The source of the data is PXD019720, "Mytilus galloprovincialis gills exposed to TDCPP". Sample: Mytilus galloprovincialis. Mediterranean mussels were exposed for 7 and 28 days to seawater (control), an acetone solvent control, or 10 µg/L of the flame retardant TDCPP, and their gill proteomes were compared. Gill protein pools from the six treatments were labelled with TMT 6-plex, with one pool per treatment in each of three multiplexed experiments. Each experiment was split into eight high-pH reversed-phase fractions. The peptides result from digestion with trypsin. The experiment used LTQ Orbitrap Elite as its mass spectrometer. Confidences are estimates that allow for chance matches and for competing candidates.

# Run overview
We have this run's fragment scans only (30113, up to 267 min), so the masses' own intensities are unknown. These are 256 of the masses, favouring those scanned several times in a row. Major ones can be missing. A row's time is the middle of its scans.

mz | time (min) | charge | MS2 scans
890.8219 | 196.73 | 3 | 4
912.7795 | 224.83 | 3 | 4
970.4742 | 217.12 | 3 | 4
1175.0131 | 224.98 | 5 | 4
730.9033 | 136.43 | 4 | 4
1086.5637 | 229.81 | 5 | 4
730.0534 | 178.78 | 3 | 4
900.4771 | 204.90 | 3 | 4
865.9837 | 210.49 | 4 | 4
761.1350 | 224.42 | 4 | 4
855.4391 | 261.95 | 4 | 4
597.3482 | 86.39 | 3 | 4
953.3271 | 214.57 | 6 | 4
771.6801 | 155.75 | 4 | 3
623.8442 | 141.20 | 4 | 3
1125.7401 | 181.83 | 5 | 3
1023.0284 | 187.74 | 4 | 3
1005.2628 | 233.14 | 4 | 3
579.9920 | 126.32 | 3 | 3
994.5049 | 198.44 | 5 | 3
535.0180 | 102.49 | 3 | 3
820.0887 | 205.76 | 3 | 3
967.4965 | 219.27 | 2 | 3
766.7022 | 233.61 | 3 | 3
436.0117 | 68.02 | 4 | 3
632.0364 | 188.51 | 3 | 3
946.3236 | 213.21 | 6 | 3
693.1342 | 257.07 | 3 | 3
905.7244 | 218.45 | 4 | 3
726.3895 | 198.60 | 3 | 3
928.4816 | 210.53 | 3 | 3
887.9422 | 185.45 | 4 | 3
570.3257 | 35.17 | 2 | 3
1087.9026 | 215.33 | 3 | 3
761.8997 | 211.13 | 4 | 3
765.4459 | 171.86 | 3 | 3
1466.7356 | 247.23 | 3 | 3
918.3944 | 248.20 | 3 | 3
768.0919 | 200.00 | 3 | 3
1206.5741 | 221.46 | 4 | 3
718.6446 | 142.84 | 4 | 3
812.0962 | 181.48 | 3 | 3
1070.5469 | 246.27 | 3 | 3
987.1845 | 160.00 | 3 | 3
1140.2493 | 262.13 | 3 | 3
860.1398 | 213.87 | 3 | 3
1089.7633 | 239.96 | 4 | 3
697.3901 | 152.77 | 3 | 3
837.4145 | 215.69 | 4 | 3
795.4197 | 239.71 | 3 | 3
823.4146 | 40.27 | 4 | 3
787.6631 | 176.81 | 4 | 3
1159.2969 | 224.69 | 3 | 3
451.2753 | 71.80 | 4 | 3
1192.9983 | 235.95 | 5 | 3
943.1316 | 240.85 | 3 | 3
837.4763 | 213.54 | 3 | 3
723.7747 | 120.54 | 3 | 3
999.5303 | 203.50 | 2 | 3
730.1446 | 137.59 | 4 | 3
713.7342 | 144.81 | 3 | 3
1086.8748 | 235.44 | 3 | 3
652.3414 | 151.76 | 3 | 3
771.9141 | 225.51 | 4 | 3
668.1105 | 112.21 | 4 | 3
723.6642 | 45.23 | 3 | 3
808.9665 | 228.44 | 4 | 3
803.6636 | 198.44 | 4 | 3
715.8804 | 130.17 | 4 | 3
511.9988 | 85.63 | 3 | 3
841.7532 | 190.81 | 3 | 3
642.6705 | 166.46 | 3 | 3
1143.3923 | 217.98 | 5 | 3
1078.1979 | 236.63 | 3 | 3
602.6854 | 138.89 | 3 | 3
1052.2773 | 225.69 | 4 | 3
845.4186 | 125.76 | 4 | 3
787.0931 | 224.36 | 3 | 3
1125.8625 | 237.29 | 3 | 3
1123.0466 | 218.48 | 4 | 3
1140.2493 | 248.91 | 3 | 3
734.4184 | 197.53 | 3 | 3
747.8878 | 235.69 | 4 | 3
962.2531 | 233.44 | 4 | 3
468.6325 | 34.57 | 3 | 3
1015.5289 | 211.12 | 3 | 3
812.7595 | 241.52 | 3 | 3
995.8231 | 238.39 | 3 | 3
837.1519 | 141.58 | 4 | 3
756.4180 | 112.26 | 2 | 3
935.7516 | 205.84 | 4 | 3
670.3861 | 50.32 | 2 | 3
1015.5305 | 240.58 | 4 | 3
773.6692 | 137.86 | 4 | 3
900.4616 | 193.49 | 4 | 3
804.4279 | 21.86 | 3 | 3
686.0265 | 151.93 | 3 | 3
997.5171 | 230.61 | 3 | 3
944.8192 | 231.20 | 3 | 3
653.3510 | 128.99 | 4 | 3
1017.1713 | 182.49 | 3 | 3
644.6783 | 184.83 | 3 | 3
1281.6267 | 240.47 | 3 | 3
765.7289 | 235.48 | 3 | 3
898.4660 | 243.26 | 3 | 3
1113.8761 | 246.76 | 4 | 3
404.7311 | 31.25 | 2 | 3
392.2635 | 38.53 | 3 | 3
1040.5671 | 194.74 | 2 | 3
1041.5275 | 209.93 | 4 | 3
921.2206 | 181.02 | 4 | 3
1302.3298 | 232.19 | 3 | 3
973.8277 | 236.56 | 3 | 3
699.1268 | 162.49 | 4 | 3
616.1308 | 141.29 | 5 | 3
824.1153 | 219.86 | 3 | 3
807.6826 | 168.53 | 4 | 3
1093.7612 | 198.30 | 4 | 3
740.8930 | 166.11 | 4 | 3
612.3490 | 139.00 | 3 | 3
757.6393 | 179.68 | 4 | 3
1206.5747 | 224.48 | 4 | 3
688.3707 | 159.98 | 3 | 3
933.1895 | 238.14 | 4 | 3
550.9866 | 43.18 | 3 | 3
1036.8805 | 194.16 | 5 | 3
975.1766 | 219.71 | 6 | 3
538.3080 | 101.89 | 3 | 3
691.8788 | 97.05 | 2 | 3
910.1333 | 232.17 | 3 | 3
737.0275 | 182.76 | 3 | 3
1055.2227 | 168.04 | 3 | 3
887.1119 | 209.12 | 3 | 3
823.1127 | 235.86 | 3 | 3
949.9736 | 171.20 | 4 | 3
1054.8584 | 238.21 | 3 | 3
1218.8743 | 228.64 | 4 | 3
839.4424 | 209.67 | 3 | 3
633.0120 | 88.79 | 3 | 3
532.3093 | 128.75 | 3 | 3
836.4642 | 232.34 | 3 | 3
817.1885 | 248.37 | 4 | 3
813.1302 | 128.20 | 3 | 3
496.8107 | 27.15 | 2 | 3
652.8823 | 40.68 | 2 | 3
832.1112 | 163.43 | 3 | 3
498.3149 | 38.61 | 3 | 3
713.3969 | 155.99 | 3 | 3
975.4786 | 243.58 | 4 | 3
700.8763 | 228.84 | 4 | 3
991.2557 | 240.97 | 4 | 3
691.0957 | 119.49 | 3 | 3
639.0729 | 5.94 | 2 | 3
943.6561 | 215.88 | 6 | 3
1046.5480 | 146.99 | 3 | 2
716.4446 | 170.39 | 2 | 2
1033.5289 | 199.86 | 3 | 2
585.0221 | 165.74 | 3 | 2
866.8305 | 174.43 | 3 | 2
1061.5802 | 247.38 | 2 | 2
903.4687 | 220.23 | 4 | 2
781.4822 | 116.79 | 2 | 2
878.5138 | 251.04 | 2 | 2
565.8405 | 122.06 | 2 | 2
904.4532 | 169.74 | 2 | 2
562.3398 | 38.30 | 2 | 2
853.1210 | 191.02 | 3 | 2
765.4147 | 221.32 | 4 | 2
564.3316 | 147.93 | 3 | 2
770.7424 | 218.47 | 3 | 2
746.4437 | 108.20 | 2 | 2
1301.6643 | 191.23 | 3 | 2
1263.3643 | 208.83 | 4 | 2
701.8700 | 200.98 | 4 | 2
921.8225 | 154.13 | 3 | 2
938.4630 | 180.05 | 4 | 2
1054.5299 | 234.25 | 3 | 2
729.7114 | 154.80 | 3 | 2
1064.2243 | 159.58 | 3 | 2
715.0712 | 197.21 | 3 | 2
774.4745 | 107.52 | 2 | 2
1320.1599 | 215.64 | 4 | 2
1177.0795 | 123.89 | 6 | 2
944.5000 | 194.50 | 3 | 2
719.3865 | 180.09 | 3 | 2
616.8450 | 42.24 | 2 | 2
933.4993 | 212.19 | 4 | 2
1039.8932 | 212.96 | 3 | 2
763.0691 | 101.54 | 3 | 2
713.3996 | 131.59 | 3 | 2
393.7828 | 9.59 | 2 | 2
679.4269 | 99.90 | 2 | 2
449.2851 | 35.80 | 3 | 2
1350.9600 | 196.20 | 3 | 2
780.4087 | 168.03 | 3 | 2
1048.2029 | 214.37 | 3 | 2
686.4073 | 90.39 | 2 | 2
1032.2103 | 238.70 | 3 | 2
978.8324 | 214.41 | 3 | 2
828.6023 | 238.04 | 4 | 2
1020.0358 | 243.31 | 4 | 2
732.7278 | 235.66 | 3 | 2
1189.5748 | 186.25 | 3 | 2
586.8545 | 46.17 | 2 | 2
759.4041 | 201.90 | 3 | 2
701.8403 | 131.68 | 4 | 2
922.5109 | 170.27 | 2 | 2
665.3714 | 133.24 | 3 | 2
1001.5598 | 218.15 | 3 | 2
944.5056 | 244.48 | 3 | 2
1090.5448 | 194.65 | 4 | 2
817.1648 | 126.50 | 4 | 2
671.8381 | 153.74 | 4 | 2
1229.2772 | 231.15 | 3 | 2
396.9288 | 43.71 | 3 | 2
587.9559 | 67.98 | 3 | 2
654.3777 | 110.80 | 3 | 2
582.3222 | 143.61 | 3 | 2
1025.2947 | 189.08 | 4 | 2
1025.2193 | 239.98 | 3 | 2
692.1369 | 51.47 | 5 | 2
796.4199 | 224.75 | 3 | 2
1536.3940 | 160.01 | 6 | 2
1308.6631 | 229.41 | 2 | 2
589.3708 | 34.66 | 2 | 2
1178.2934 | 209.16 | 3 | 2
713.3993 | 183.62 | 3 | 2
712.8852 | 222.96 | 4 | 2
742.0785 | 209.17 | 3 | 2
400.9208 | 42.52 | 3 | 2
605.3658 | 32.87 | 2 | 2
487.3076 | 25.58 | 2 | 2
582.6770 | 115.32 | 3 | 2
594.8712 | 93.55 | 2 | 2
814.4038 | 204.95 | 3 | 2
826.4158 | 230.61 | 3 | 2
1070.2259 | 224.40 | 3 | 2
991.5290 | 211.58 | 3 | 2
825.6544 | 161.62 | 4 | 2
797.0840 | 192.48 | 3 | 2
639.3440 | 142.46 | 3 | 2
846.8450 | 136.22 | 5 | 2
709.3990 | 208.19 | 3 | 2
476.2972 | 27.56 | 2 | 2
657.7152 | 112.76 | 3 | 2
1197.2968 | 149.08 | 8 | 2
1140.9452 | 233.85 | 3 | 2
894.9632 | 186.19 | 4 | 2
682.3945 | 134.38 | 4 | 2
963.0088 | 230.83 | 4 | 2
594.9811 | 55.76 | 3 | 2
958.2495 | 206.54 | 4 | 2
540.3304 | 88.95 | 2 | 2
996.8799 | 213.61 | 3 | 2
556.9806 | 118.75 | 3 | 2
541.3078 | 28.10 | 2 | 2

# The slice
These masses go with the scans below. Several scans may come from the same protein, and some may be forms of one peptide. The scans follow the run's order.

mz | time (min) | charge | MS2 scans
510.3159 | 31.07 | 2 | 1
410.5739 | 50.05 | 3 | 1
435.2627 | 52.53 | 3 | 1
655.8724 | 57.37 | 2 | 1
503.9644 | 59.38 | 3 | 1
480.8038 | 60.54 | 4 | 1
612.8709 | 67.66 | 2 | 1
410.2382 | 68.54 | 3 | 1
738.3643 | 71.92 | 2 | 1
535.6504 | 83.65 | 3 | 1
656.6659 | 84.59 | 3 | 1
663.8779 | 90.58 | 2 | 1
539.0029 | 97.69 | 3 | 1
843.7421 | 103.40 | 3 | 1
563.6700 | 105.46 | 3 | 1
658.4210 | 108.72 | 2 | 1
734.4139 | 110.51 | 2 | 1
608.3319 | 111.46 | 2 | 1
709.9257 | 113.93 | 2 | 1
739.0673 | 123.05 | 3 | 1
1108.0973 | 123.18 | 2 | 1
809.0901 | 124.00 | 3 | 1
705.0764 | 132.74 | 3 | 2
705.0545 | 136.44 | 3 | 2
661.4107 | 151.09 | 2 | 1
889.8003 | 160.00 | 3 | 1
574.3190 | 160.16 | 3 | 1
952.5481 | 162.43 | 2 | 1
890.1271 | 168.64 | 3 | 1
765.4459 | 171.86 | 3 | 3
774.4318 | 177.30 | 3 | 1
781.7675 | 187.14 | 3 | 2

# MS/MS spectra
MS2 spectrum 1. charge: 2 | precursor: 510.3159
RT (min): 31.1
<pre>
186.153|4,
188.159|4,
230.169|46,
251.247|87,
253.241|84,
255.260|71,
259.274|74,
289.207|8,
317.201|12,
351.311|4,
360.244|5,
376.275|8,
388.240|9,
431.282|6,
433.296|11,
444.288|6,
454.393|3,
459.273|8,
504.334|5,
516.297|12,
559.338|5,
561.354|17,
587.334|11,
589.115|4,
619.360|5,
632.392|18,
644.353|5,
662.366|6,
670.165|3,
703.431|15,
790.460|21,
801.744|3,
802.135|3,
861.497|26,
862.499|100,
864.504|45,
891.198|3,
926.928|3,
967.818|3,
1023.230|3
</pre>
First choice: (tmt)-SAAGAGK(tmt)
Conf.: 99%
Other contenders: -
Source protein: a variant or close relative of Dynein heavy chain, axonemal (MGAL_10B021049, A0A8B6GFB5)
Peak assignments: 230.17 -> tag ion, 289.21 -> a1, 317.20 -> b1, 360.24 -> a2, 376.28 -> y1, 388.24 -> b2, 431.28 -> a3, 433.30 -> y2, 459.27 -> b3, 504.33 -> y3, 516.30 -> b4, 559.34 -> a5, 561.35 -> y4, 587.33 -> b5, 632.39 -> y5, 644.35 -> b6, 703.43 -> y6

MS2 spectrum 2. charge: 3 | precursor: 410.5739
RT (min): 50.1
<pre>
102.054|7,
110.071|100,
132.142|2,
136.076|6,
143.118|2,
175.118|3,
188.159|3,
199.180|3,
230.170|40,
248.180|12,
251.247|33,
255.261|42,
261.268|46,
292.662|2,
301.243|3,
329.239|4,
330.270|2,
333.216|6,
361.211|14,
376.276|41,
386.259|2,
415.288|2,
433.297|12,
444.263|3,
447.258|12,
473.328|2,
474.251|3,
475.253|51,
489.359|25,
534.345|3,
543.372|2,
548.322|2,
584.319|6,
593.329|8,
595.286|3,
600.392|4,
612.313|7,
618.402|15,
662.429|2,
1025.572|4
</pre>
First choice: (tmt)-MGHGELK(tmt)
Conf.: 85%
Other contenders: (tmt)-MGGHELK(tmt) - 10%
Source protein: Mediator of RNA polymerase II transcription subunit 13 (MGAL_10B059014, A0A8B6ERF2)
Peak assignments for the first candidate: 102.05 -> imm(E), 110.07 -> imm(H), 230.17 -> tag ion, 333.22 -> a1, 361.21 -> b1, 376.28 -> y1, 489.36 -> y2, 584.32 -> a4, 600.39 -> y3-H2O, 612.31 -> b4, 618.40 -> y3

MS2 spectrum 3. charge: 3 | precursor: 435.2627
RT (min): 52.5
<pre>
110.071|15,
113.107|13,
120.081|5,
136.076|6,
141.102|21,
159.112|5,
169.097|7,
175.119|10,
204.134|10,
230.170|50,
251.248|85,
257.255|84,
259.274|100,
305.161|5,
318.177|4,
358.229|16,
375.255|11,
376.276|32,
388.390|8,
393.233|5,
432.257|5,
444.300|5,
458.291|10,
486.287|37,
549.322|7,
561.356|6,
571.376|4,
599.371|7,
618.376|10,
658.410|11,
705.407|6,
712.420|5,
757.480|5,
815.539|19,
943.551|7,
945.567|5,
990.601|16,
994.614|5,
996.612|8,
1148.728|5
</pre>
First choice: (tmt)-GAQLSGGQK(tmt)
Conf.: 99%
Other contenders: -
Source protein: ATP-binding cassette, subfamily B (MDR/TAP), member 1 (MGAL_10B000800, A0A8B6DW57)
Peak assignments: 230.17 -> tag ion, 358.23 -> b2, 376.28 -> y1, 458.29 -> a3, 486.29 -> b3, 561.36 -> y3, 571.38 -> a4, 599.37 -> b4, 618.38 -> y4, 705.41 -> y5

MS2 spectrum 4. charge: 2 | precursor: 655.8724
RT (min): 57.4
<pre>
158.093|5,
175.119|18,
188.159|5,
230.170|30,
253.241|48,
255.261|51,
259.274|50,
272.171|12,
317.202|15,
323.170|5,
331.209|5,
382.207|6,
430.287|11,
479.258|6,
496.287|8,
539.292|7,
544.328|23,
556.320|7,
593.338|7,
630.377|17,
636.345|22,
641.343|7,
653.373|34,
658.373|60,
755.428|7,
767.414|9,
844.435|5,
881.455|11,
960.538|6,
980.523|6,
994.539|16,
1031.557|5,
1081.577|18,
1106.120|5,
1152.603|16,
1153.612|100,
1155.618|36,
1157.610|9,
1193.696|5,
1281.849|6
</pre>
First choice: (tmt)-SLNNPPQGVR
Conf.: 99%
Other contenders: -
Source protein: Dynein heavy chain, axonemal (MGAL_10B021049, A0A8B6GFB5)
Peak assignments: 158.09 -> y1-NH3, 175.12 -> y1, 230.17 -> tag ion, 317.20 -> b1, 323.17 -> internal-PPQ, 331.21 -> y3, 382.21 -> internal-PQGV, 430.29 -> b2, 479.26 -> internal-PPQGV, 539.29 -> y5-NH3, 544.33 -> b3, 556.32 -> y5, 630.38 -> a4, 636.35 -> y6-NH3, 641.34 -> b4-NH3, 653.37 -> y6, 658.37 -> b4, 755.43 -> b5, 767.41 -> y7, 881.46 -> y8, 994.54 -> y9

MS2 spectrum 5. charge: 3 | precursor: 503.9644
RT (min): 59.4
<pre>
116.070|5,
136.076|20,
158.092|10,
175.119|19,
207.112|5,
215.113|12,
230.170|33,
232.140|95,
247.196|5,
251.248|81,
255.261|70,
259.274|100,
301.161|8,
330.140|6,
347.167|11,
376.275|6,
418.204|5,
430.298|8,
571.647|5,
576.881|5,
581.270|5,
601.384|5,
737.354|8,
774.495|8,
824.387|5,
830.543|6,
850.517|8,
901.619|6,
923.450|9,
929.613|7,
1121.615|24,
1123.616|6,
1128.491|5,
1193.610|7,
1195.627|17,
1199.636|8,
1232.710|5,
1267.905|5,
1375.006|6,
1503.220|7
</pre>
First choice: (tmt)-K(tmt)VSGVYAN(deam)GR
Conf.: 99%
Other contenders: -
Source protein: Fibrillin 1 (MGAL_10B036187, A0A8B6GUZ8)
Peak assignments: 136.08 -> imm(Y), 158.09 -> y1-NH3, 175.12 -> y1, 215.11 -> y2-NH3, 230.17 -> tag ion, 232.14 -> y2, 330.14 -> y3-NH3, 347.17 -> y3, 418.20 -> y4, 581.27 -> y5, 737.35 -> y7, 824.39 -> y8, 830.54 -> b4, 901.62 -> a5, 923.45 -> y9, 929.61 -> b5

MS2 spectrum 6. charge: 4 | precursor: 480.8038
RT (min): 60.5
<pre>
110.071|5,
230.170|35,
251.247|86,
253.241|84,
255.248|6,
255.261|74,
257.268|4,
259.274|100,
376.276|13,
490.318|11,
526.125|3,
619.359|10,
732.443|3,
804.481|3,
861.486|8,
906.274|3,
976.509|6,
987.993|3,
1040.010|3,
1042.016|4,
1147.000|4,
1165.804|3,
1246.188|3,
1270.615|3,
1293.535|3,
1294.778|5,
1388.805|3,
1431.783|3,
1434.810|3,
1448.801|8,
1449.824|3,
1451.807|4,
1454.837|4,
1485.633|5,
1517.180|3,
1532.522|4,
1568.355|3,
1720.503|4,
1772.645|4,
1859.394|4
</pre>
First choice: (tmt)-K(tmt)K(tmt)DELENK(tmt)
Conf.: 90%
Other contenders: -
Source protein: Dynein heavy chain, axonemal (MGAL_10B021049, A0A8B6GFB5)
Peak assignments: 230.17 -> tag ion, 376.28 -> y1, 490.32 -> y2, 619.36 -> y3, 732.44 -> y4, 861.49 -> y5, 976.51 -> y6

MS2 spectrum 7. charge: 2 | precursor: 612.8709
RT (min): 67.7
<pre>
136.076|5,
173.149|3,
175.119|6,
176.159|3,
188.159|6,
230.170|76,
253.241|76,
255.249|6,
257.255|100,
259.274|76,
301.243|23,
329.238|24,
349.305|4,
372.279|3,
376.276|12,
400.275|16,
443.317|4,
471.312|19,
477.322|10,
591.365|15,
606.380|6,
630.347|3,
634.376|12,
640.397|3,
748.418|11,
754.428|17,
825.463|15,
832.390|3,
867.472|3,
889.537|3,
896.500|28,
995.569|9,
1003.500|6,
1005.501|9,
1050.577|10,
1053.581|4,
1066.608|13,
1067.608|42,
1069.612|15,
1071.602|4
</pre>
First choice: (tmt)-VAAYNTK(tmt)
Conf.: 99%
Other contenders: -
Source protein: 3'-phosphoadenosine 5'-phosphosulfate synthase (MGAL_10B045883, A0A8B6E9E5)
Peak assignments: 136.08 -> imm(Y), 230.17 -> tag ion, 301.24 -> a1, 329.24 -> b1, 372.28 -> a2, 376.28 -> y1, 400.28 -> b2, 443.32 -> a3, 471.31 -> b3, 477.32 -> y2, 591.37 -> y3, 606.38 -> a4, 634.38 -> b4, 748.42 -> b5, 754.43 -> y4, 825.46 -> y5, 896.50 -> y6

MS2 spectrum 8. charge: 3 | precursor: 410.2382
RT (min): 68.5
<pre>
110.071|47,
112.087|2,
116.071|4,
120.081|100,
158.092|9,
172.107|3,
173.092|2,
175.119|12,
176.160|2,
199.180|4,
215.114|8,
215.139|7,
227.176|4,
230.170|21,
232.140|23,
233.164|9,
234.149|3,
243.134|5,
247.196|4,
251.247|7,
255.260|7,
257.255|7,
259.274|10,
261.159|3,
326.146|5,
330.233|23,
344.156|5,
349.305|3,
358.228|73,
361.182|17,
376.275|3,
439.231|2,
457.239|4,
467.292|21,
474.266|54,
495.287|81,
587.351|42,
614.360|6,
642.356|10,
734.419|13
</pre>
First choice: (tmt)-QHFILEGR
Conf.: 99%
Other contenders: -
Source protein: Serine/threonine-protein phosphatase (MGAL_10B038442, A0A8B6EP96)
Peak assignments: 110.07 -> imm(H), 112.09 -> imm(R-NH3), 120.08 -> imm(F), 158.09 -> y1-NH3, 175.12 -> y1, 199.18 -> internal-IL-CO, 215.11 -> y2-NH3, 215.14 -> internal-LE-CO, 227.18 -> internal-IL, 230.17 -> tag ion, 232.14 -> y2, 233.16 -> internal-FI-CO, 243.13 -> internal-LE, 261.16 -> internal-FI, 330.23 -> a1, 344.16 -> y3-NH3, 358.23 -> b1, 361.18 -> y3, 457.24 -> y4-NH3, 467.29 -> a2, 474.27 -> y4, 495.29 -> b2, 587.35 -> y5, 614.36 -> a3, 642.36 -> b3, 734.42 -> y6

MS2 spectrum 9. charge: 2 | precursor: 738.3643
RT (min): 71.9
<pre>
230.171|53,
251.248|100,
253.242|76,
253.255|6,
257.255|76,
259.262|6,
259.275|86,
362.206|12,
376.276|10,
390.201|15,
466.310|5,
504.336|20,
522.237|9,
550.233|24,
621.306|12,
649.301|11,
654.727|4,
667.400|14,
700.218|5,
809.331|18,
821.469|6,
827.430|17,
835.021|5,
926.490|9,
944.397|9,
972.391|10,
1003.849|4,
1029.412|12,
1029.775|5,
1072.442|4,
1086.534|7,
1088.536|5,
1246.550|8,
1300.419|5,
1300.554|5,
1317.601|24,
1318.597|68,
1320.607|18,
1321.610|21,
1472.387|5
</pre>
First choice: (tmt)-C(cam)C(cam)VC(cam)YGAK(tmt)
Conf.: 99%
Other contenders: -
Source protein: Fibrillin 1 (MGAL_10B036187, A0A8B6GUZ8)
Peak assignments: 230.17 -> tag ion, 362.21 -> a1, 376.28 -> y1, 390.20 -> b1, 504.34 -> y3, 522.24 -> a2, 550.23 -> b2, 621.31 -> a3, 649.30 -> b3, 667.40 -> y4, 809.33 -> b4, 827.43 -> y5, 926.49 -> y6, 944.40 -> a5, 972.39 -> b5, 1029.41 -> b6, 1086.53 -> y7

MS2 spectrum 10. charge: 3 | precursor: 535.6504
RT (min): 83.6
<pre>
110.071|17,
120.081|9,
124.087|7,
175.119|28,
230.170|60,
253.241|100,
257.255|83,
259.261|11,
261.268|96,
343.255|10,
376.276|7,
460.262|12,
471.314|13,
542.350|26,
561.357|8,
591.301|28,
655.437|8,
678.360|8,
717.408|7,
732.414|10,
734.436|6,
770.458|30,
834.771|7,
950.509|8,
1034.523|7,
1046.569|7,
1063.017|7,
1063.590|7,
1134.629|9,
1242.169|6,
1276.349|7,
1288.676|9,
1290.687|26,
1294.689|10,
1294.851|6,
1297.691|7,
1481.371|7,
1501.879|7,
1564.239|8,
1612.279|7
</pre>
First choice: (tmt)-LQALDTSK(tmt)DR
Conf.: 99%
Other contenders: -
Source protein: Tripeptidyl-peptidase 2 (MGAL_10B047648, A0A8B6H8W7)
Peak assignments: 175.12 -> y1, 230.17 -> tag ion, 343.26 -> b1, 471.31 -> b2, 542.35 -> b3, 655.44 -> b4, 717.41 -> y4-NH3, 734.44 -> y4, 770.46 -> b5, 950.51 -> y6, 1046.57 -> y7-NH3, 1063.59 -> y7, 1134.63 -> y8

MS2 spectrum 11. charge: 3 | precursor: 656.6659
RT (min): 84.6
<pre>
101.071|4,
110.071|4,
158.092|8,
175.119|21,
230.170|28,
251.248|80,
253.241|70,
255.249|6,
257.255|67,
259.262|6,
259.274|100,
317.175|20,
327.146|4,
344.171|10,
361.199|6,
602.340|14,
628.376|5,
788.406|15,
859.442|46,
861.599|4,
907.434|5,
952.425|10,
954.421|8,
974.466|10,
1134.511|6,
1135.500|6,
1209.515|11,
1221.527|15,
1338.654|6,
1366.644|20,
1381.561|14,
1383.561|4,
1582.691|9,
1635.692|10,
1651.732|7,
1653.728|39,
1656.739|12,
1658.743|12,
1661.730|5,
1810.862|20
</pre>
First choice: (tmt)-K(tmt)C(cam)SC(cam)DAGELQWR
Conf.: 99%
Other contenders: -
Source protein: Fibrillin 1 (MGAL_10B036187, A0A8B6GUZ8)
Peak assignments: 101.07 -> imm(Q), 158.09 -> y1-NH3, 175.12 -> y1, 230.17 -> tag ion, 344.17 -> y2-NH3, 361.20 -> y2, 602.34 -> y4, 788.41 -> y6, 859.44 -> y7, 974.47 -> y8, 1134.51 -> y9, 1221.53 -> y10, 1338.65 -> a8, 1366.64 -> b8, 1381.56 -> y11

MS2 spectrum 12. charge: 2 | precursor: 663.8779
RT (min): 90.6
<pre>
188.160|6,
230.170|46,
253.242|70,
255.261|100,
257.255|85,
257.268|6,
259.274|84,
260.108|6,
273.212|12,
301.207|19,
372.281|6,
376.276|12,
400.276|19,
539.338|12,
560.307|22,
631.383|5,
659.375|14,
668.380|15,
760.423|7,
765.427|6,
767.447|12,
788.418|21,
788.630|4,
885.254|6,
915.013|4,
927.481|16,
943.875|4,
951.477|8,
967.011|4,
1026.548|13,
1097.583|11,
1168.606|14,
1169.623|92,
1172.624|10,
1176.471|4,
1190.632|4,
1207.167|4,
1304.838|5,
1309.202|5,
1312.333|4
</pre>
First choice: (tmt)-AVC(cam)VEYK(tmt)
Conf.: 99%
Other contenders: -
Source protein: Uncharacterized protein (MGAL_10B007154, A0A8B6E653)
Peak assignments: 230.17 -> tag ion, 273.21 -> a1, 301.21 -> b1, 372.28 -> a2, 376.28 -> y1, 400.28 -> b2, 539.34 -> y2, 560.31 -> b3, 631.38 -> a4, 659.38 -> b4, 668.38 -> y3, 760.42 -> a5, 767.45 -> y4, 788.42 -> b5, 927.48 -> y5, 951.48 -> b6, 1026.55 -> y6

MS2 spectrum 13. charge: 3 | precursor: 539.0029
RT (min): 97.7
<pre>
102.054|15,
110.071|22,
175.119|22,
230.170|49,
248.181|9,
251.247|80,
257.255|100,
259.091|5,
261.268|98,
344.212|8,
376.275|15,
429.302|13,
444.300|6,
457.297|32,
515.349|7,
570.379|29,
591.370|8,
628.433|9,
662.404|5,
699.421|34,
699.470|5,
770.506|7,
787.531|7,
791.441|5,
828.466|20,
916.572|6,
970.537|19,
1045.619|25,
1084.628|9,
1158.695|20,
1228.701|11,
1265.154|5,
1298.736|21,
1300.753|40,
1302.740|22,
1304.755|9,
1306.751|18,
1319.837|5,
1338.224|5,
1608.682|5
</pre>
First choice: (tmt)-GGIIEEAAIK(tmt)R
Conf.: 99%
Other contenders: -
Source protein: D-3-phosphoglycerate dehydrogenase (MGAL_10B088434, A0A8B6CAF7)
Peak assignments: 102.05 -> imm(E), 175.12 -> y1, 230.17 -> tag ion, 344.21 -> b2, 429.30 -> a3, 457.30 -> b3, 515.35 -> y2-NH3, 570.38 -> b4, 628.43 -> y3-NH3, 699.42 -> b5, 699.47 -> y4-NH3, 770.51 -> y5-NH3, 787.53 -> y5, 828.47 -> b6, 916.57 -> y6, 970.54 -> b8, 1045.62 -> y7, 1158.70 -> y8

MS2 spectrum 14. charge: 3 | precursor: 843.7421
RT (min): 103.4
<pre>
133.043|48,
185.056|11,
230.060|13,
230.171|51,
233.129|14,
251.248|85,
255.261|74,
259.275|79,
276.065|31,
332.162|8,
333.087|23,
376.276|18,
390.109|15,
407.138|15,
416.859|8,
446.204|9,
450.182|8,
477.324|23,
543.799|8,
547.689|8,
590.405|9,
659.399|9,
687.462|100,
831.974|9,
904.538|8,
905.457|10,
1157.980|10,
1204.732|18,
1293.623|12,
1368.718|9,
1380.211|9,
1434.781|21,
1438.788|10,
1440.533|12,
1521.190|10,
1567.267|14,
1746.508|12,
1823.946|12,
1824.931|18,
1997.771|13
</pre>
First choice: C(cam)DGGC(cam)GPYANLC(cam)C(cam)K(tmt)PITK(tmt)
Conf.: 99%
Other contenders: -
Source protein: Fibrillin 1 (MGAL_10B036187, A0A8B6GUZ8)
Peak assignments: 133.04 -> a1, 230.17 -> tag ion, 276.07 -> b2, 332.16 -> internal-PYA, 333.09 -> b3, 376.28 -> y1, 390.11 -> b4, 446.20 -> internal-PYAN, 477.32 -> y2, 590.41 -> y3, 687.46 -> y4, 831.97 -> y10++

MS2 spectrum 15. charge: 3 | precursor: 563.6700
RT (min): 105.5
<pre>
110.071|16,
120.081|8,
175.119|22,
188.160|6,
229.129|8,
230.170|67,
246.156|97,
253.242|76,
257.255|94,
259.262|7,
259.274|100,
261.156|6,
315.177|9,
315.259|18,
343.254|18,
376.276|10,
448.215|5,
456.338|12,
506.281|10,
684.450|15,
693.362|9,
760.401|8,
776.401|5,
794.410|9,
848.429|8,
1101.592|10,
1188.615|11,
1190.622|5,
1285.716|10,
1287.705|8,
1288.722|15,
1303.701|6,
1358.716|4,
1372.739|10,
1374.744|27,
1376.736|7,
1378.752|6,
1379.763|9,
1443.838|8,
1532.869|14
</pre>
First choice: (tmt)-IIIDK(tmt)AESDAR
Conf.: 99%
Other contenders: -
Source protein: Band 7 domain-containing protein (MGAL_10B077415, A0A8B6D7Q7)
Peak assignments: 175.12 -> y1, 229.13 -> y2-NH3, 230.17 -> tag ion, 246.16 -> y2, 315.26 -> a1, 343.25 -> b1, 448.22 -> y4, 456.34 -> b2, 684.45 -> b4, 1443.84 -> b9

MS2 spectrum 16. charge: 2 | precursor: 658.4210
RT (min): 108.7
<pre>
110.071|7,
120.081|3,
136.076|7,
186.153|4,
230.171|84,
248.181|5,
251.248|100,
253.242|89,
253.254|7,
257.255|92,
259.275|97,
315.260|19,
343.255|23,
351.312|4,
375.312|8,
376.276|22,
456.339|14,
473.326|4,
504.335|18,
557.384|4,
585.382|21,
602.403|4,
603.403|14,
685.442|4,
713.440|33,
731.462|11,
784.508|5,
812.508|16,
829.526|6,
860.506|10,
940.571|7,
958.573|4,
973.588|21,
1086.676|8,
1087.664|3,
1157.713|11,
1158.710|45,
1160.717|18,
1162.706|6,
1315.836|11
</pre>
First choice: (tmt)-LLEQVQK(tmt)
Conf.: 99%
Other contenders: -
Source protein: Dynein heavy chain, axonemal (MGAL_10B021049, A0A8B6GFB5)
Peak assignments: 230.17 -> tag ion, 315.26 -> a1, 343.26 -> b1, 376.28 -> y1, 456.34 -> b2, 504.34 -> y2, 557.38 -> a3, 585.38 -> b3, 603.40 -> y3, 685.44 -> a4, 713.44 -> b4, 731.46 -> y4, 784.51 -> a5, 812.51 -> b5, 860.51 -> y5, 940.57 -> b6, 973.59 -> y6, 1315.84 -> parent

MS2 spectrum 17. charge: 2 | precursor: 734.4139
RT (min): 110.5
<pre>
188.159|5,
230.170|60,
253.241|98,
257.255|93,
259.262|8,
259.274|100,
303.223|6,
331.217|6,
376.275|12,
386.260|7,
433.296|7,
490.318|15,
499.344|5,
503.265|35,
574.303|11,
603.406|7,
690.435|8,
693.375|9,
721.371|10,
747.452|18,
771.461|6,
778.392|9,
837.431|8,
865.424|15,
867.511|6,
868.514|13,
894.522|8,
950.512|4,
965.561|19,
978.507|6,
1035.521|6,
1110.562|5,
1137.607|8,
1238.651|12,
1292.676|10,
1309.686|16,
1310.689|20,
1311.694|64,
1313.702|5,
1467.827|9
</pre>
First choice: (tmt)-TGDAFGSLGGK(tmt)
Conf.: 99%
Other contenders: -
Source protein: Uncharacterized protein (MGAL_10B003980, A0A8B6EQN5)
Peak assignments: 230.17 -> tag ion, 303.22 -> a1, 331.22 -> b1, 376.28 -> y1, 433.30 -> y2, 490.32 -> y3, 503.27 -> b3, 574.30 -> b4, 603.41 -> y4, 690.44 -> y5, 693.38 -> a5, 721.37 -> b5, 747.45 -> y6, 778.39 -> b6, 837.43 -> a7, 865.42 -> b7, 894.52 -> y7, 950.51 -> a8, 965.56 -> y8, 978.51 -> b8, 1035.52 -> b9, 1137.61 -> y10, 1467.83 -> parent

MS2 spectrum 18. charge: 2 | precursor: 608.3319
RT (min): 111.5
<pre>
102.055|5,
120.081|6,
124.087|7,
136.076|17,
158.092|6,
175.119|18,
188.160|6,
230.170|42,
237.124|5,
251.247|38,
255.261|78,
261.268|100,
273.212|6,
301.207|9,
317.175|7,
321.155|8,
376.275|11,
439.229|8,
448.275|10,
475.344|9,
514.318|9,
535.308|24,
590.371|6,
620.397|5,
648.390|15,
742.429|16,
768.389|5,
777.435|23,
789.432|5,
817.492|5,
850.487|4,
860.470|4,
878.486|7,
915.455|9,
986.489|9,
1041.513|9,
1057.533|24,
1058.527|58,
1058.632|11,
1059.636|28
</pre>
First choice: (tmt)-AFSIETYR
Conf.: 99%
Other contenders: -
Source protein: Uncharacterized protein (MGAL_10B024051, A0A8B6H8Q8)
Peak assignments: 102.06 -> imm(E), 120.08 -> imm(F), 136.08 -> imm(Y), 158.09 -> y1-NH3, 175.12 -> y1, 230.17 -> tag ion, 273.21 -> a1, 301.21 -> b1, 321.16 -> y2-NH3, 439.23 -> y3, 448.28 -> b2, 535.31 -> b3, 620.40 -> a4, 648.39 -> b4, 768.39 -> y6, 777.44 -> b5, 850.49 -> a6, 860.47 -> b6-H2O, 878.49 -> b6, 915.46 -> y7

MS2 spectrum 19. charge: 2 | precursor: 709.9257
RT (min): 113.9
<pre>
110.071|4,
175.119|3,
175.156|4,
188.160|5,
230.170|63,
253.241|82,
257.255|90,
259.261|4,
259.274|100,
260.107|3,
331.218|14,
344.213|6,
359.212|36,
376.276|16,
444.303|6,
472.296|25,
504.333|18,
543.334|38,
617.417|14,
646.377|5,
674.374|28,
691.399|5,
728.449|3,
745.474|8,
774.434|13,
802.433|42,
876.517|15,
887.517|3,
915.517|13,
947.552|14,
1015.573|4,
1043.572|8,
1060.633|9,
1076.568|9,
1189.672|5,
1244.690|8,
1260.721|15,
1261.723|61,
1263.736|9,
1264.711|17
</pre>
First choice: (tmt)-ELAMQIQK(tmt)
Conf.: 99%
Other contenders: -
Source protein: RNA helicase (MGAL_10B032389, A0A8B6F7Z1)
Peak assignments: 230.17 -> tag ion, 331.22 -> a1, 359.21 -> b1, 376.28 -> y1, 444.30 -> a2, 472.30 -> b2, 504.33 -> y2, 543.33 -> b3, 617.42 -> y3, 646.38 -> a4, 674.37 -> b4, 728.45 -> y4-NH3, 745.47 -> y4, 774.43 -> a5, 802.43 -> b5, 876.52 -> y5, 887.52 -> a6, 915.52 -> b6, 947.55 -> y6, 1015.57 -> a7, 1043.57 -> b7, 1060.63 -> y7

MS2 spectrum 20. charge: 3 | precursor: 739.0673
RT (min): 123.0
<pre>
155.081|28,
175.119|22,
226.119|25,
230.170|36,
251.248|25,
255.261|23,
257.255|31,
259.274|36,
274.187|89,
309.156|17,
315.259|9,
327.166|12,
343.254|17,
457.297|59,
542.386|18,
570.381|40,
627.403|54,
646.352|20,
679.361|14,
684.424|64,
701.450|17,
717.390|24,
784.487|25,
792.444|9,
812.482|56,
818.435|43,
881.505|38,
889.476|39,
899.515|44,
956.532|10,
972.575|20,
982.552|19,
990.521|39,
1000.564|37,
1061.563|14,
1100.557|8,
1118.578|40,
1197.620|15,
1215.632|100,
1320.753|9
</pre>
First choice: (tmt)-LNLGGQSTPGATATATVGDVR
Conf.: 99%
Other contenders: -
Source protein: Fibrillin 1 (MGAL_10B036187, A0A8B6GUZ8)
Peak assignments: 155.08 -> internal-PG, 175.12 -> y1, 226.12 -> internal-PGA, 230.17 -> tag ion, 274.19 -> y2, 315.26 -> a1, 327.17 -> internal-TPGA, 343.25 -> b1, 457.30 -> b2, 542.39 -> a3, 570.38 -> b3, 627.40 -> b4, 646.35 -> y6, 684.42 -> b5, 717.39 -> y7, 784.49 -> a6, 812.48 -> b6, 818.44 -> y8, 881.51 -> b7-H2O, 889.48 -> y9, 899.52 -> b7, 982.55 -> b8-H2O, 990.52 -> y10, 1000.56 -> b8, 1061.56 -> y11, 1118.58 -> y12, 1197.62 -> y13-H2O, 1215.63 -> y13

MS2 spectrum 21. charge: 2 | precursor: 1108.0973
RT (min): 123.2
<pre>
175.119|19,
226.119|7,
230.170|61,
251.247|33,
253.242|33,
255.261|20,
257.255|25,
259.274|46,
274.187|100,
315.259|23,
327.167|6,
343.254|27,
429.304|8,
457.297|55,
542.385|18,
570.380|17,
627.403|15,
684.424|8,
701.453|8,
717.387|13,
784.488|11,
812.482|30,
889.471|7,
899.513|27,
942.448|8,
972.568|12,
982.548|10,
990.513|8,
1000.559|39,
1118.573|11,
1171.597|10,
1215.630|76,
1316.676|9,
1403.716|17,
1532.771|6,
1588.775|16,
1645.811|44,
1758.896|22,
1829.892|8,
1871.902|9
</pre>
The same neutral mass as scan 20, in a different charge state and at about the same time. The peaks in common include scan 20's b8, y1, y2, y7, y9, y10, y12 and y13.
First choice: (tmt)-LNLGGQSTPGATATATVGDVR
Conf.: 99%
Other contenders: -
Source protein: Fibrillin 1 (MGAL_10B036187, A0A8B6GUZ8)
Peak assignments: 175.12 -> y1, 226.12 -> internal-PGA, 230.17 -> tag ion, 274.19 -> y2, 315.26 -> a1, 327.17 -> internal-TPGA, 343.25 -> b1, 429.30 -> a2, 457.30 -> b2, 542.39 -> a3, 570.38 -> b3, 627.40 -> b4, 684.42 -> b5, 717.39 -> y7, 784.49 -> a6, 812.48 -> b6, 889.47 -> y9, 899.51 -> b7, 972.57 -> a8, 982.55 -> b8-H2O, 990.51 -> y10, 1000.56 -> b8, 1118.57 -> y12, 1215.63 -> y13, 1316.68 -> y14, 1403.72 -> y15, 1645.81 -> y18, 1758.90 -> y19

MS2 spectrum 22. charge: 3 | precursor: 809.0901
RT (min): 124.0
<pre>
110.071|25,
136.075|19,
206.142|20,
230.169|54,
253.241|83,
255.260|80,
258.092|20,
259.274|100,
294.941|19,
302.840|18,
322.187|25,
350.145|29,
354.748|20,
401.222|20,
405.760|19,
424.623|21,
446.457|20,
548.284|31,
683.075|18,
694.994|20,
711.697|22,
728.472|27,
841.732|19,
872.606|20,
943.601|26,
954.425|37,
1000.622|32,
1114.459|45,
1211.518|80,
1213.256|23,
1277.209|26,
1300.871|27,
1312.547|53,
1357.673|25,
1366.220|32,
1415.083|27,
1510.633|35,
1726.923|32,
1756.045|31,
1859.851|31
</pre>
First choice: (tmt)-K(tmt)DIQGLTPC(cam)YNEPEFR
Conf.: 99%
Other contenders: -
Source protein: Uncharacterized protein (MGAL_10B007154, A0A8B6E653)
Peak assignments: 136.08 -> imm(Y), 230.17 -> tag ion, 322.19 -> y2, 548.28 -> y4, 943.60 -> b4, 954.43 -> y7, 1000.62 -> b5, 1114.46 -> y8, 1211.52 -> y9, 1312.55 -> y10

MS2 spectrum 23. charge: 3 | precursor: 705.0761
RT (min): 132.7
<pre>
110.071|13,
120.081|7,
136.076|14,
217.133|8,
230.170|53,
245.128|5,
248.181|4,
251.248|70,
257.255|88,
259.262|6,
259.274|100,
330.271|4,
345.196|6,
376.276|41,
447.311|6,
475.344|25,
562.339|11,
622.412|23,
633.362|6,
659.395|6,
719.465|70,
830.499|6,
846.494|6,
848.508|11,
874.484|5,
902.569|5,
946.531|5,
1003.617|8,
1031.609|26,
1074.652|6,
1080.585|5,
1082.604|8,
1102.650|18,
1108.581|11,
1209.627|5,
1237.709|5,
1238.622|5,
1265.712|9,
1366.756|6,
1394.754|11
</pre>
First choice: (tmt)-DK(tmt)LSEAYEPFVK(tmt)
Conf.: 99%
Other contenders: -
Source protein: Heat shock 70kDa protein 4 (MGAL_10B001456, A0A8B6HQH7)
Peak assignments: 120.08 -> imm(F), 136.08 -> imm(Y), 230.17 -> tag ion, 345.20 -> b1, 376.28 -> y1, 475.34 -> y2, 622.41 -> y3, 633.36 -> b7++, 719.47 -> y4, 830.50 -> y5-H2O, 848.51 -> y5, 902.57 -> b4, 1003.62 -> a5, 1031.61 -> b5, 1074.65 -> a6, 1082.60 -> y7, 1102.65 -> b6, 1265.71 -> b7, 1366.76 -> a8, 1394.75 -> b8

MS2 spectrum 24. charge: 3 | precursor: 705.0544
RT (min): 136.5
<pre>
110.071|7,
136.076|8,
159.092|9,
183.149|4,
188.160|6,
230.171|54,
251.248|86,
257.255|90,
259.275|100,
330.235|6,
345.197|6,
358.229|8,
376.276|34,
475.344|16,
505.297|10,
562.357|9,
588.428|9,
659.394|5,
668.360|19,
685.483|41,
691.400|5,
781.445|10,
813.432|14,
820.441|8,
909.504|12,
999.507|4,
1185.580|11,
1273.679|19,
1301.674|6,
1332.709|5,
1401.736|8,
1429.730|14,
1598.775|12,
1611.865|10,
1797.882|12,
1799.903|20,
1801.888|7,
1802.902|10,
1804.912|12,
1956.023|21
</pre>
First choice: (tmt)-QFYIQVEREEWK(tmt)
Conf.: 99%
Other contenders: -
Source protein: RNA helicase (MGAL_10B032389, A0A8B6F7Z1)
Peak assignments: 136.08 -> imm(Y), 159.09 -> imm(W), 230.17 -> tag ion, 330.24 -> a1, 358.23 -> b1, 376.28 -> y1, 505.30 -> b2, 562.36 -> y2, 668.36 -> b3, 691.40 -> y3, 781.45 -> b4, 820.44 -> y4, 909.50 -> b5, 1332.71 -> y8

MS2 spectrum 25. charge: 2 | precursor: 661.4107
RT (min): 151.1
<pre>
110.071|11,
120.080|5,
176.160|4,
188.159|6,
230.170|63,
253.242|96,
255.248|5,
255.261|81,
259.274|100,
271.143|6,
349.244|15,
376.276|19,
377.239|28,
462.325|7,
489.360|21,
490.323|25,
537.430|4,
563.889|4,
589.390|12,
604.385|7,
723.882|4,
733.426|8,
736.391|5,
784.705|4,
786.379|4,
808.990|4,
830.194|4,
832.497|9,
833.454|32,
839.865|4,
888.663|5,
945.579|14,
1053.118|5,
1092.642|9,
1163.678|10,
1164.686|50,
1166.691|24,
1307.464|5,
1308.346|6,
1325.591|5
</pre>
First choice: (tmt)-FLVEDLK(tmt)
Conf.: 95%
Other contenders: -
Source protein: Dynein heavy chain, axonemal (MGAL_10B021049, A0A8B6GFB5)
Peak assignments: 120.08 -> imm(F), 230.17 -> tag ion, 349.24 -> a1, 376.28 -> y1, 377.24 -> b1, 462.33 -> a2, 489.36 -> y2, 490.32 -> b2, 589.39 -> b3, 604.39 -> y3, 733.43 -> y4, 832.50 -> y5, 833.45 -> b5, 945.58 -> y6

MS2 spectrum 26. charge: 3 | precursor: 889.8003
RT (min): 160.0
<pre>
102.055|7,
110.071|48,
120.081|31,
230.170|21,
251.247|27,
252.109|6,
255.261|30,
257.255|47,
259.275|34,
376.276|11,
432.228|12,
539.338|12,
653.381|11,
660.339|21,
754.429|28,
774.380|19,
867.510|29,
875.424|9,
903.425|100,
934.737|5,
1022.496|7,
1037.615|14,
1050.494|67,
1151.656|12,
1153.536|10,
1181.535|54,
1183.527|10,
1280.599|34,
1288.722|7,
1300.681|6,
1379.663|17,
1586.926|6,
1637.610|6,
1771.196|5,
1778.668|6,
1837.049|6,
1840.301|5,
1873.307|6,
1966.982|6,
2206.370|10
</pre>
First choice: (tmt)-SDLDNEFMVVHNGIITNYK(tmt)
Conf.: 99%
Other contenders: -
Source protein: glutamine--fructose-6-phosphate transaminase (isomerizing) (MGAL_10B057027, A0A8B6ETS8)
Peak assignments: 102.06 -> imm(E), 110.07 -> imm(H), 120.08 -> imm(F), 230.17 -> tag ion, 252.11 -> internal-HN, 376.28 -> y1, 432.23 -> b2, 539.34 -> y2, 653.38 -> y3, 660.34 -> b4, 754.43 -> y4, 774.38 -> b5, 867.51 -> y5, 875.42 -> a6, 903.43 -> b6, 1022.50 -> a7, 1037.62 -> y7, 1050.49 -> b7, 1151.66 -> y8, 1153.54 -> a8, 1181.54 -> b8, 1280.60 -> b9, 1288.72 -> y9, 1379.66 -> b10

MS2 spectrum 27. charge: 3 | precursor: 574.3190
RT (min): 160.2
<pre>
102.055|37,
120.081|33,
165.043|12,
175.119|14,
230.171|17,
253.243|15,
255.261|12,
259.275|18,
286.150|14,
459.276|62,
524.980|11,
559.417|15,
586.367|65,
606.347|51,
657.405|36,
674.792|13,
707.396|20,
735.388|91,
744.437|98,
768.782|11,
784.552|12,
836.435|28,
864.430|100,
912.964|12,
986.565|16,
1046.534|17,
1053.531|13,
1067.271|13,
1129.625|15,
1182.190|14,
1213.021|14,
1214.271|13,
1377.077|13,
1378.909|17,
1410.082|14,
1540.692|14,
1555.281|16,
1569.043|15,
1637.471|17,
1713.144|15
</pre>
First choice: (tmt)-TQFEELSAGLLQR
Conf.: 99%
Other contenders: -
Source protein: Heat shock 70kDa protein 4 (MGAL_10B001456, A0A8B6HQH7)
Peak assignments: 102.06 -> imm(E), 120.08 -> imm(F), 175.12 -> y1, 230.17 -> tag ion, 286.15 -> y2-NH3, 459.28 -> b2, 586.37 -> y5, 606.35 -> b3, 657.41 -> y6, 707.40 -> a4, 735.39 -> b4, 744.44 -> y7, 836.44 -> a5, 864.43 -> b5, 986.57 -> y9, 1046.53 -> b7-H2O

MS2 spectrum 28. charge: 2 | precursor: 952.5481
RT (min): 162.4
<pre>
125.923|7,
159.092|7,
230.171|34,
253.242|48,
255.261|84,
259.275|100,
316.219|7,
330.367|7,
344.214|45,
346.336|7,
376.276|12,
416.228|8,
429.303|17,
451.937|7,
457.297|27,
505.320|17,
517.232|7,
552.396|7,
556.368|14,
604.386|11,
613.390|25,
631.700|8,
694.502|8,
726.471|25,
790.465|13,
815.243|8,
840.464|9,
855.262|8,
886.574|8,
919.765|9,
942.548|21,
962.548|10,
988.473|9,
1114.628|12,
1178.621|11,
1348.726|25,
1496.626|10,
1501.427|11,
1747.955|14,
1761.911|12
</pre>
First choice: (tmt)-NIVGLTDATWVEK(tmt)
Conf.: 99%
Other contenders: -
Source protein: Fibrillin 1 (MGAL_10B036187, A0A8B6GUZ8)
Peak assignments: 159.09 -> imm(W), 230.17 -> tag ion, 316.22 -> a1, 344.21 -> b1, 376.28 -> y1, 429.30 -> a2, 457.30 -> b2, 505.32 -> y2, 556.37 -> b3, 604.39 -> y3, 613.39 -> b4, 726.47 -> b5, 790.47 -> y4, 942.55 -> b7, 962.55 -> y6, 1114.63 -> b9, 1178.62 -> y8, 1348.73 -> y10

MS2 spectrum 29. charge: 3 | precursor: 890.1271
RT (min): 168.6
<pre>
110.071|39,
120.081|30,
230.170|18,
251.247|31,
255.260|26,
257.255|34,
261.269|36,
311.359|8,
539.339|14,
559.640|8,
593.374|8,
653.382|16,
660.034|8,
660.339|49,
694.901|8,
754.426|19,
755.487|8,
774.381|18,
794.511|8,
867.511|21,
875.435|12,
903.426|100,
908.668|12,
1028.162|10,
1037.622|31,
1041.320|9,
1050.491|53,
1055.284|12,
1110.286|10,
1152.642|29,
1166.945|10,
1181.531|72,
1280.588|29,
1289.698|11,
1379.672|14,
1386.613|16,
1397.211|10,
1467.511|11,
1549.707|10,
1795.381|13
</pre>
Compared with scan 26, this peptide measures about 0.98 Da heavier. Recurring here: that scan's b8, b9, b10, y2, y3, y4, y5 and y7. Shifted by that mass: scan 26's y8 to 1152.64, y9 to 1289.70.
First choice: (tmt)-SDLDNEFMVVHN(deam)GIITNYK(tmt)
Conf.: 99%
Other contenders: -
Source protein: glutamine--fructose-6-phosphate transaminase (isomerizing) (MGAL_10B057027, A0A8B6ETS8)
Peak assignments: 110.07 -> imm(H), 120.08 -> imm(F), 230.17 -> tag ion, 539.34 -> y2, 653.38 -> y3, 660.34 -> b4, 754.43 -> y4, 774.38 -> b5, 867.51 -> y5, 903.43 -> b6, 1037.62 -> y7, 1050.49 -> b7, 1152.64 -> y8, 1181.53 -> b8, 1280.59 -> b9, 1289.70 -> y9, 1379.67 -> b10

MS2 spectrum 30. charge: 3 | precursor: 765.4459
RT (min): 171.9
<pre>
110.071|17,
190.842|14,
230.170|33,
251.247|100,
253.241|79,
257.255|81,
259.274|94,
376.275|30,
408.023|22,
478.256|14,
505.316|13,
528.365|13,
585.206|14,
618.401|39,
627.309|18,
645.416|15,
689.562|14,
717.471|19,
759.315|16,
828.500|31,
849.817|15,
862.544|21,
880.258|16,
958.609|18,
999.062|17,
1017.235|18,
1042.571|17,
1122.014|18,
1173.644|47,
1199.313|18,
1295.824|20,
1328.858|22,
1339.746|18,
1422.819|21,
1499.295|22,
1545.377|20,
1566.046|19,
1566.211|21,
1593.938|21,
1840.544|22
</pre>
First choice: (tmt)-DK(tmt)NLEDYIQVLEK(tmt)
Conf.: 99%
Other contenders: -
Source protein: Dynein heavy chain, axonemal (MGAL_10B021049, A0A8B6GFB5)
Peak assignments: 230.17 -> tag ion, 376.28 -> y1, 505.32 -> y2, 618.40 -> y3, 717.47 -> y4, 828.50 -> y5-NH3, 958.61 -> y6, 1173.64 -> b6

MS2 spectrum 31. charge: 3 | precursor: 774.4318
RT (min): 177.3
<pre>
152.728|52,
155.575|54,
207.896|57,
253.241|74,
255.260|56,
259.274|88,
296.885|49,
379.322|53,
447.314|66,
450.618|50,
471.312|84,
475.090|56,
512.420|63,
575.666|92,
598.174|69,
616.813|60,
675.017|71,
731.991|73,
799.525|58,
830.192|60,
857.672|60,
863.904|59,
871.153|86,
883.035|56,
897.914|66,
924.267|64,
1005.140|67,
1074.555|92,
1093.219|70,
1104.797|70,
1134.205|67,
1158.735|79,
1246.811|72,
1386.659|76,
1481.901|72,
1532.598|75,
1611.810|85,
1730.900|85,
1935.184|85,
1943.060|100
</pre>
First choice: (tmt)-IQPYIDDEAFTPAAIAK(tmt)
Conf.: 55%
Other contenders: -
Source protein: Dynein heavy chain, axonemal (MGAL_10B021049, A0A8B6GFB5), if the peptide is right
Peak assignments: 447.31 -> y2, 471.31 -> b2, 799.53 -> y6, 1074.56 -> b7

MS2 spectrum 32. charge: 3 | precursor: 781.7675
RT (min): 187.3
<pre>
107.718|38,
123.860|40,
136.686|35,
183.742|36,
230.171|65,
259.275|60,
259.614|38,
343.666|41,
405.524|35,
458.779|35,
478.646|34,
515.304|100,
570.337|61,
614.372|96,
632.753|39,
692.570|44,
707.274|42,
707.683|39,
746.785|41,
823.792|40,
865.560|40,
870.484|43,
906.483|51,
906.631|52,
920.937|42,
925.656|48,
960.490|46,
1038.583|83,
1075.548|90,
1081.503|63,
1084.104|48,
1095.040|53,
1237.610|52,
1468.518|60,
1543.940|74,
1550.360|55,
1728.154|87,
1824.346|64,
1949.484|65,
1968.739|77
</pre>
First choice: (tmt)-GIDVQQVSLVINYDLPANR
Conf.: 90%
Other contenders: -
Source protein: RNA helicase (MGAL_10B032389, A0A8B6F7Z1)
Peak assignments: 230.17 -> tag ion, 515.30 -> b3, 570.34 -> y5, 614.37 -> b4, 870.48 -> b6, 906.48 -> y16-NH3++, 1038.58 -> b8-H2O, 1075.55 -> y9

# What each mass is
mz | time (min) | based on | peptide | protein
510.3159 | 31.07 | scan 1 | (tmt)-SAAGAGK(tmt) | a variant or close relative of Dynein heavy chain, axonemal (A0A8B6GFB5)
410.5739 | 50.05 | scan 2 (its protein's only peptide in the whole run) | (tmt)-MGHGELK(tmt) | Mediator of RNA polymerase II transcription subunit 13 (A0A8B6ERF2) (rests on one peptide)
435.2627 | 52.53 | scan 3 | (tmt)-GAQLSGGQK(tmt) | ATP-binding cassette, subfamily B (MDR/TAP), member 1 (A0A8B6DW57)
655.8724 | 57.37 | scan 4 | (tmt)-SLNNPPQGVR | Dynein heavy chain, axonemal (A0A8B6GFB5)
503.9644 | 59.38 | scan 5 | (tmt)-K(tmt)VSGVYAN(deam)GR | Fibrillin 1 (A0A8B6GUZ8)
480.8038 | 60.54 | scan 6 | (tmt)-K(tmt)K(tmt)DELENK(tmt) | Dynein heavy chain, axonemal (A0A8B6GFB5)
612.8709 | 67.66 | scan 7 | (tmt)-VAAYNTK(tmt) | 3'-phosphoadenosine 5'-phosphosulfate synthase (A0A8B6E9E5)
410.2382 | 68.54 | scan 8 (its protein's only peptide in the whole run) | (tmt)-QHFILEGR | Serine/threonine-protein phosphatase (A0A8B6EP96) (rests on one peptide)
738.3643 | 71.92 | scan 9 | (tmt)-C(cam)C(cam)VC(cam)YGAK(tmt) | Fibrillin 1 (A0A8B6GUZ8)
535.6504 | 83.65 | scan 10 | (tmt)-LQALDTSK(tmt)DR | Tripeptidyl-peptidase 2 (A0A8B6H8W7)
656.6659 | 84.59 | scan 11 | (tmt)-K(tmt)C(cam)SC(cam)DAGELQWR | Fibrillin 1 (A0A8B6GUZ8)
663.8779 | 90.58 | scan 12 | (tmt)-AVC(cam)VEYK(tmt) | Uncharacterized protein (A0A8B6E653)
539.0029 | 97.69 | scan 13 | (tmt)-GGIIEEAAIK(tmt)R | D-3-phosphoglycerate dehydrogenase (A0A8B6CAF7)
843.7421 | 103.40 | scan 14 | C(cam)DGGC(cam)GPYANLC(cam)C(cam)K(tmt)PITK(tmt) | Fibrillin 1 (A0A8B6GUZ8)
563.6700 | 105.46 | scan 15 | (tmt)-IIIDK(tmt)AESDAR | Band 7 domain-containing protein (A0A8B6D7Q7)
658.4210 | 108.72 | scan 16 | (tmt)-LLEQVQK(tmt) | Dynein heavy chain, axonemal (A0A8B6GFB5)
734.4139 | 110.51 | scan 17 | (tmt)-TGDAFGSLGGK(tmt) | Uncharacterized protein (A0A8B6EQN5)
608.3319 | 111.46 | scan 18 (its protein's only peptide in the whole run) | (tmt)-AFSIETYR | Uncharacterized protein (A0A8B6H8Q8) (rests on one peptide)
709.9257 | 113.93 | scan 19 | (tmt)-ELAMQIQK(tmt) | RNA helicase (A0A8B6F7Z1)
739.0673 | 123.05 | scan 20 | (tmt)-LNLGGQSTPGATATATVGDVR | Fibrillin 1 (A0A8B6GUZ8)
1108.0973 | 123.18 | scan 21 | (tmt)-LNLGGQSTPGATATATVGDVR | Fibrillin 1 (A0A8B6GUZ8)
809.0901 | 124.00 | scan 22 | (tmt)-K(tmt)DIQGLTPC(cam)YNEPEFR | Uncharacterized protein (A0A8B6E653)
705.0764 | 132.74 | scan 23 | (tmt)-DK(tmt)LSEAYEPFVK(tmt) | Heat shock 70kDa protein 4 (A0A8B6HQH7)
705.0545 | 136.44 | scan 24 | (tmt)-QFYIQVEREEWK(tmt) | RNA helicase (A0A8B6F7Z1)
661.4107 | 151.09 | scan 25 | (tmt)-FLVEDLK(tmt) | Dynein heavy chain, axonemal (A0A8B6GFB5)
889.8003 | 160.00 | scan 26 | (tmt)-SDLDNEFMVVHNGIITNYK(tmt) | glutamine--fructose-6-phosphate transaminase (isomerizing) (A0A8B6ETS8)
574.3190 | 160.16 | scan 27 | (tmt)-TQFEELSAGLLQR | Heat shock 70kDa protein 4 (A0A8B6HQH7)
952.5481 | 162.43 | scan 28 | (tmt)-NIVGLTDATWVEK(tmt) | Fibrillin 1 (A0A8B6GUZ8)
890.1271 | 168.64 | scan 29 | (tmt)-SDLDNEFMVVHN(deam)GIITNYK(tmt) | glutamine--fructose-6-phosphate transaminase (isomerizing) (A0A8B6ETS8)
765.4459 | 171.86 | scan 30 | (tmt)-DK(tmt)NLEDYIQVLEK(tmt) | Dynein heavy chain, axonemal (A0A8B6GFB5)
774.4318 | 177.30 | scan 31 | (tmt)-IQPYIDDEAFTPAAIAK(tmt) (uncertain) | Dynein heavy chain, axonemal (A0A8B6GFB5), if the peptide is right
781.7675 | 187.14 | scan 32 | (tmt)-GIDVQQVSLVINYDLPANR | RNA helicase (A0A8B6F7Z1)

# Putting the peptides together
- Scans 1, 4, 6, 16, 25 and 30: 6 peptides of Dynein heavy chain, axonemal (MGAL_10B021049, A0A8B6GFB5) or of its close relatives. Scan 31 may belong here too.
- Scans 5, 9, 11, 14, 20, 21 and 28: 6 peptides of Fibrillin 1 (MGAL_10B036187, A0A8B6GUZ8). These scans cover residues 127-147, 301-312, 390-399, 547-559, 1028-1035 and 1320-1337 of its 1369 residues.
- Scans 12 and 22: 2 peptides of Uncharacterized protein (MGAL_10B007154, A0A8B6E653). These scans cover residues 91-113 of its 179 residues.
- Scans 19, 24 and 32: 3 peptides of RNA helicase (MGAL_10B032389, A0A8B6F7Z1). These scans cover residues 265-272, 401-412 and 488-506 of its 559 residues.
- Scans 23 and 27: 2 peptides of Heat shock 70kDa protein 4 (MGAL_10B001456, A0A8B6HQH7). These scans cover residues 305-317 and 639-650 of its 652 residues.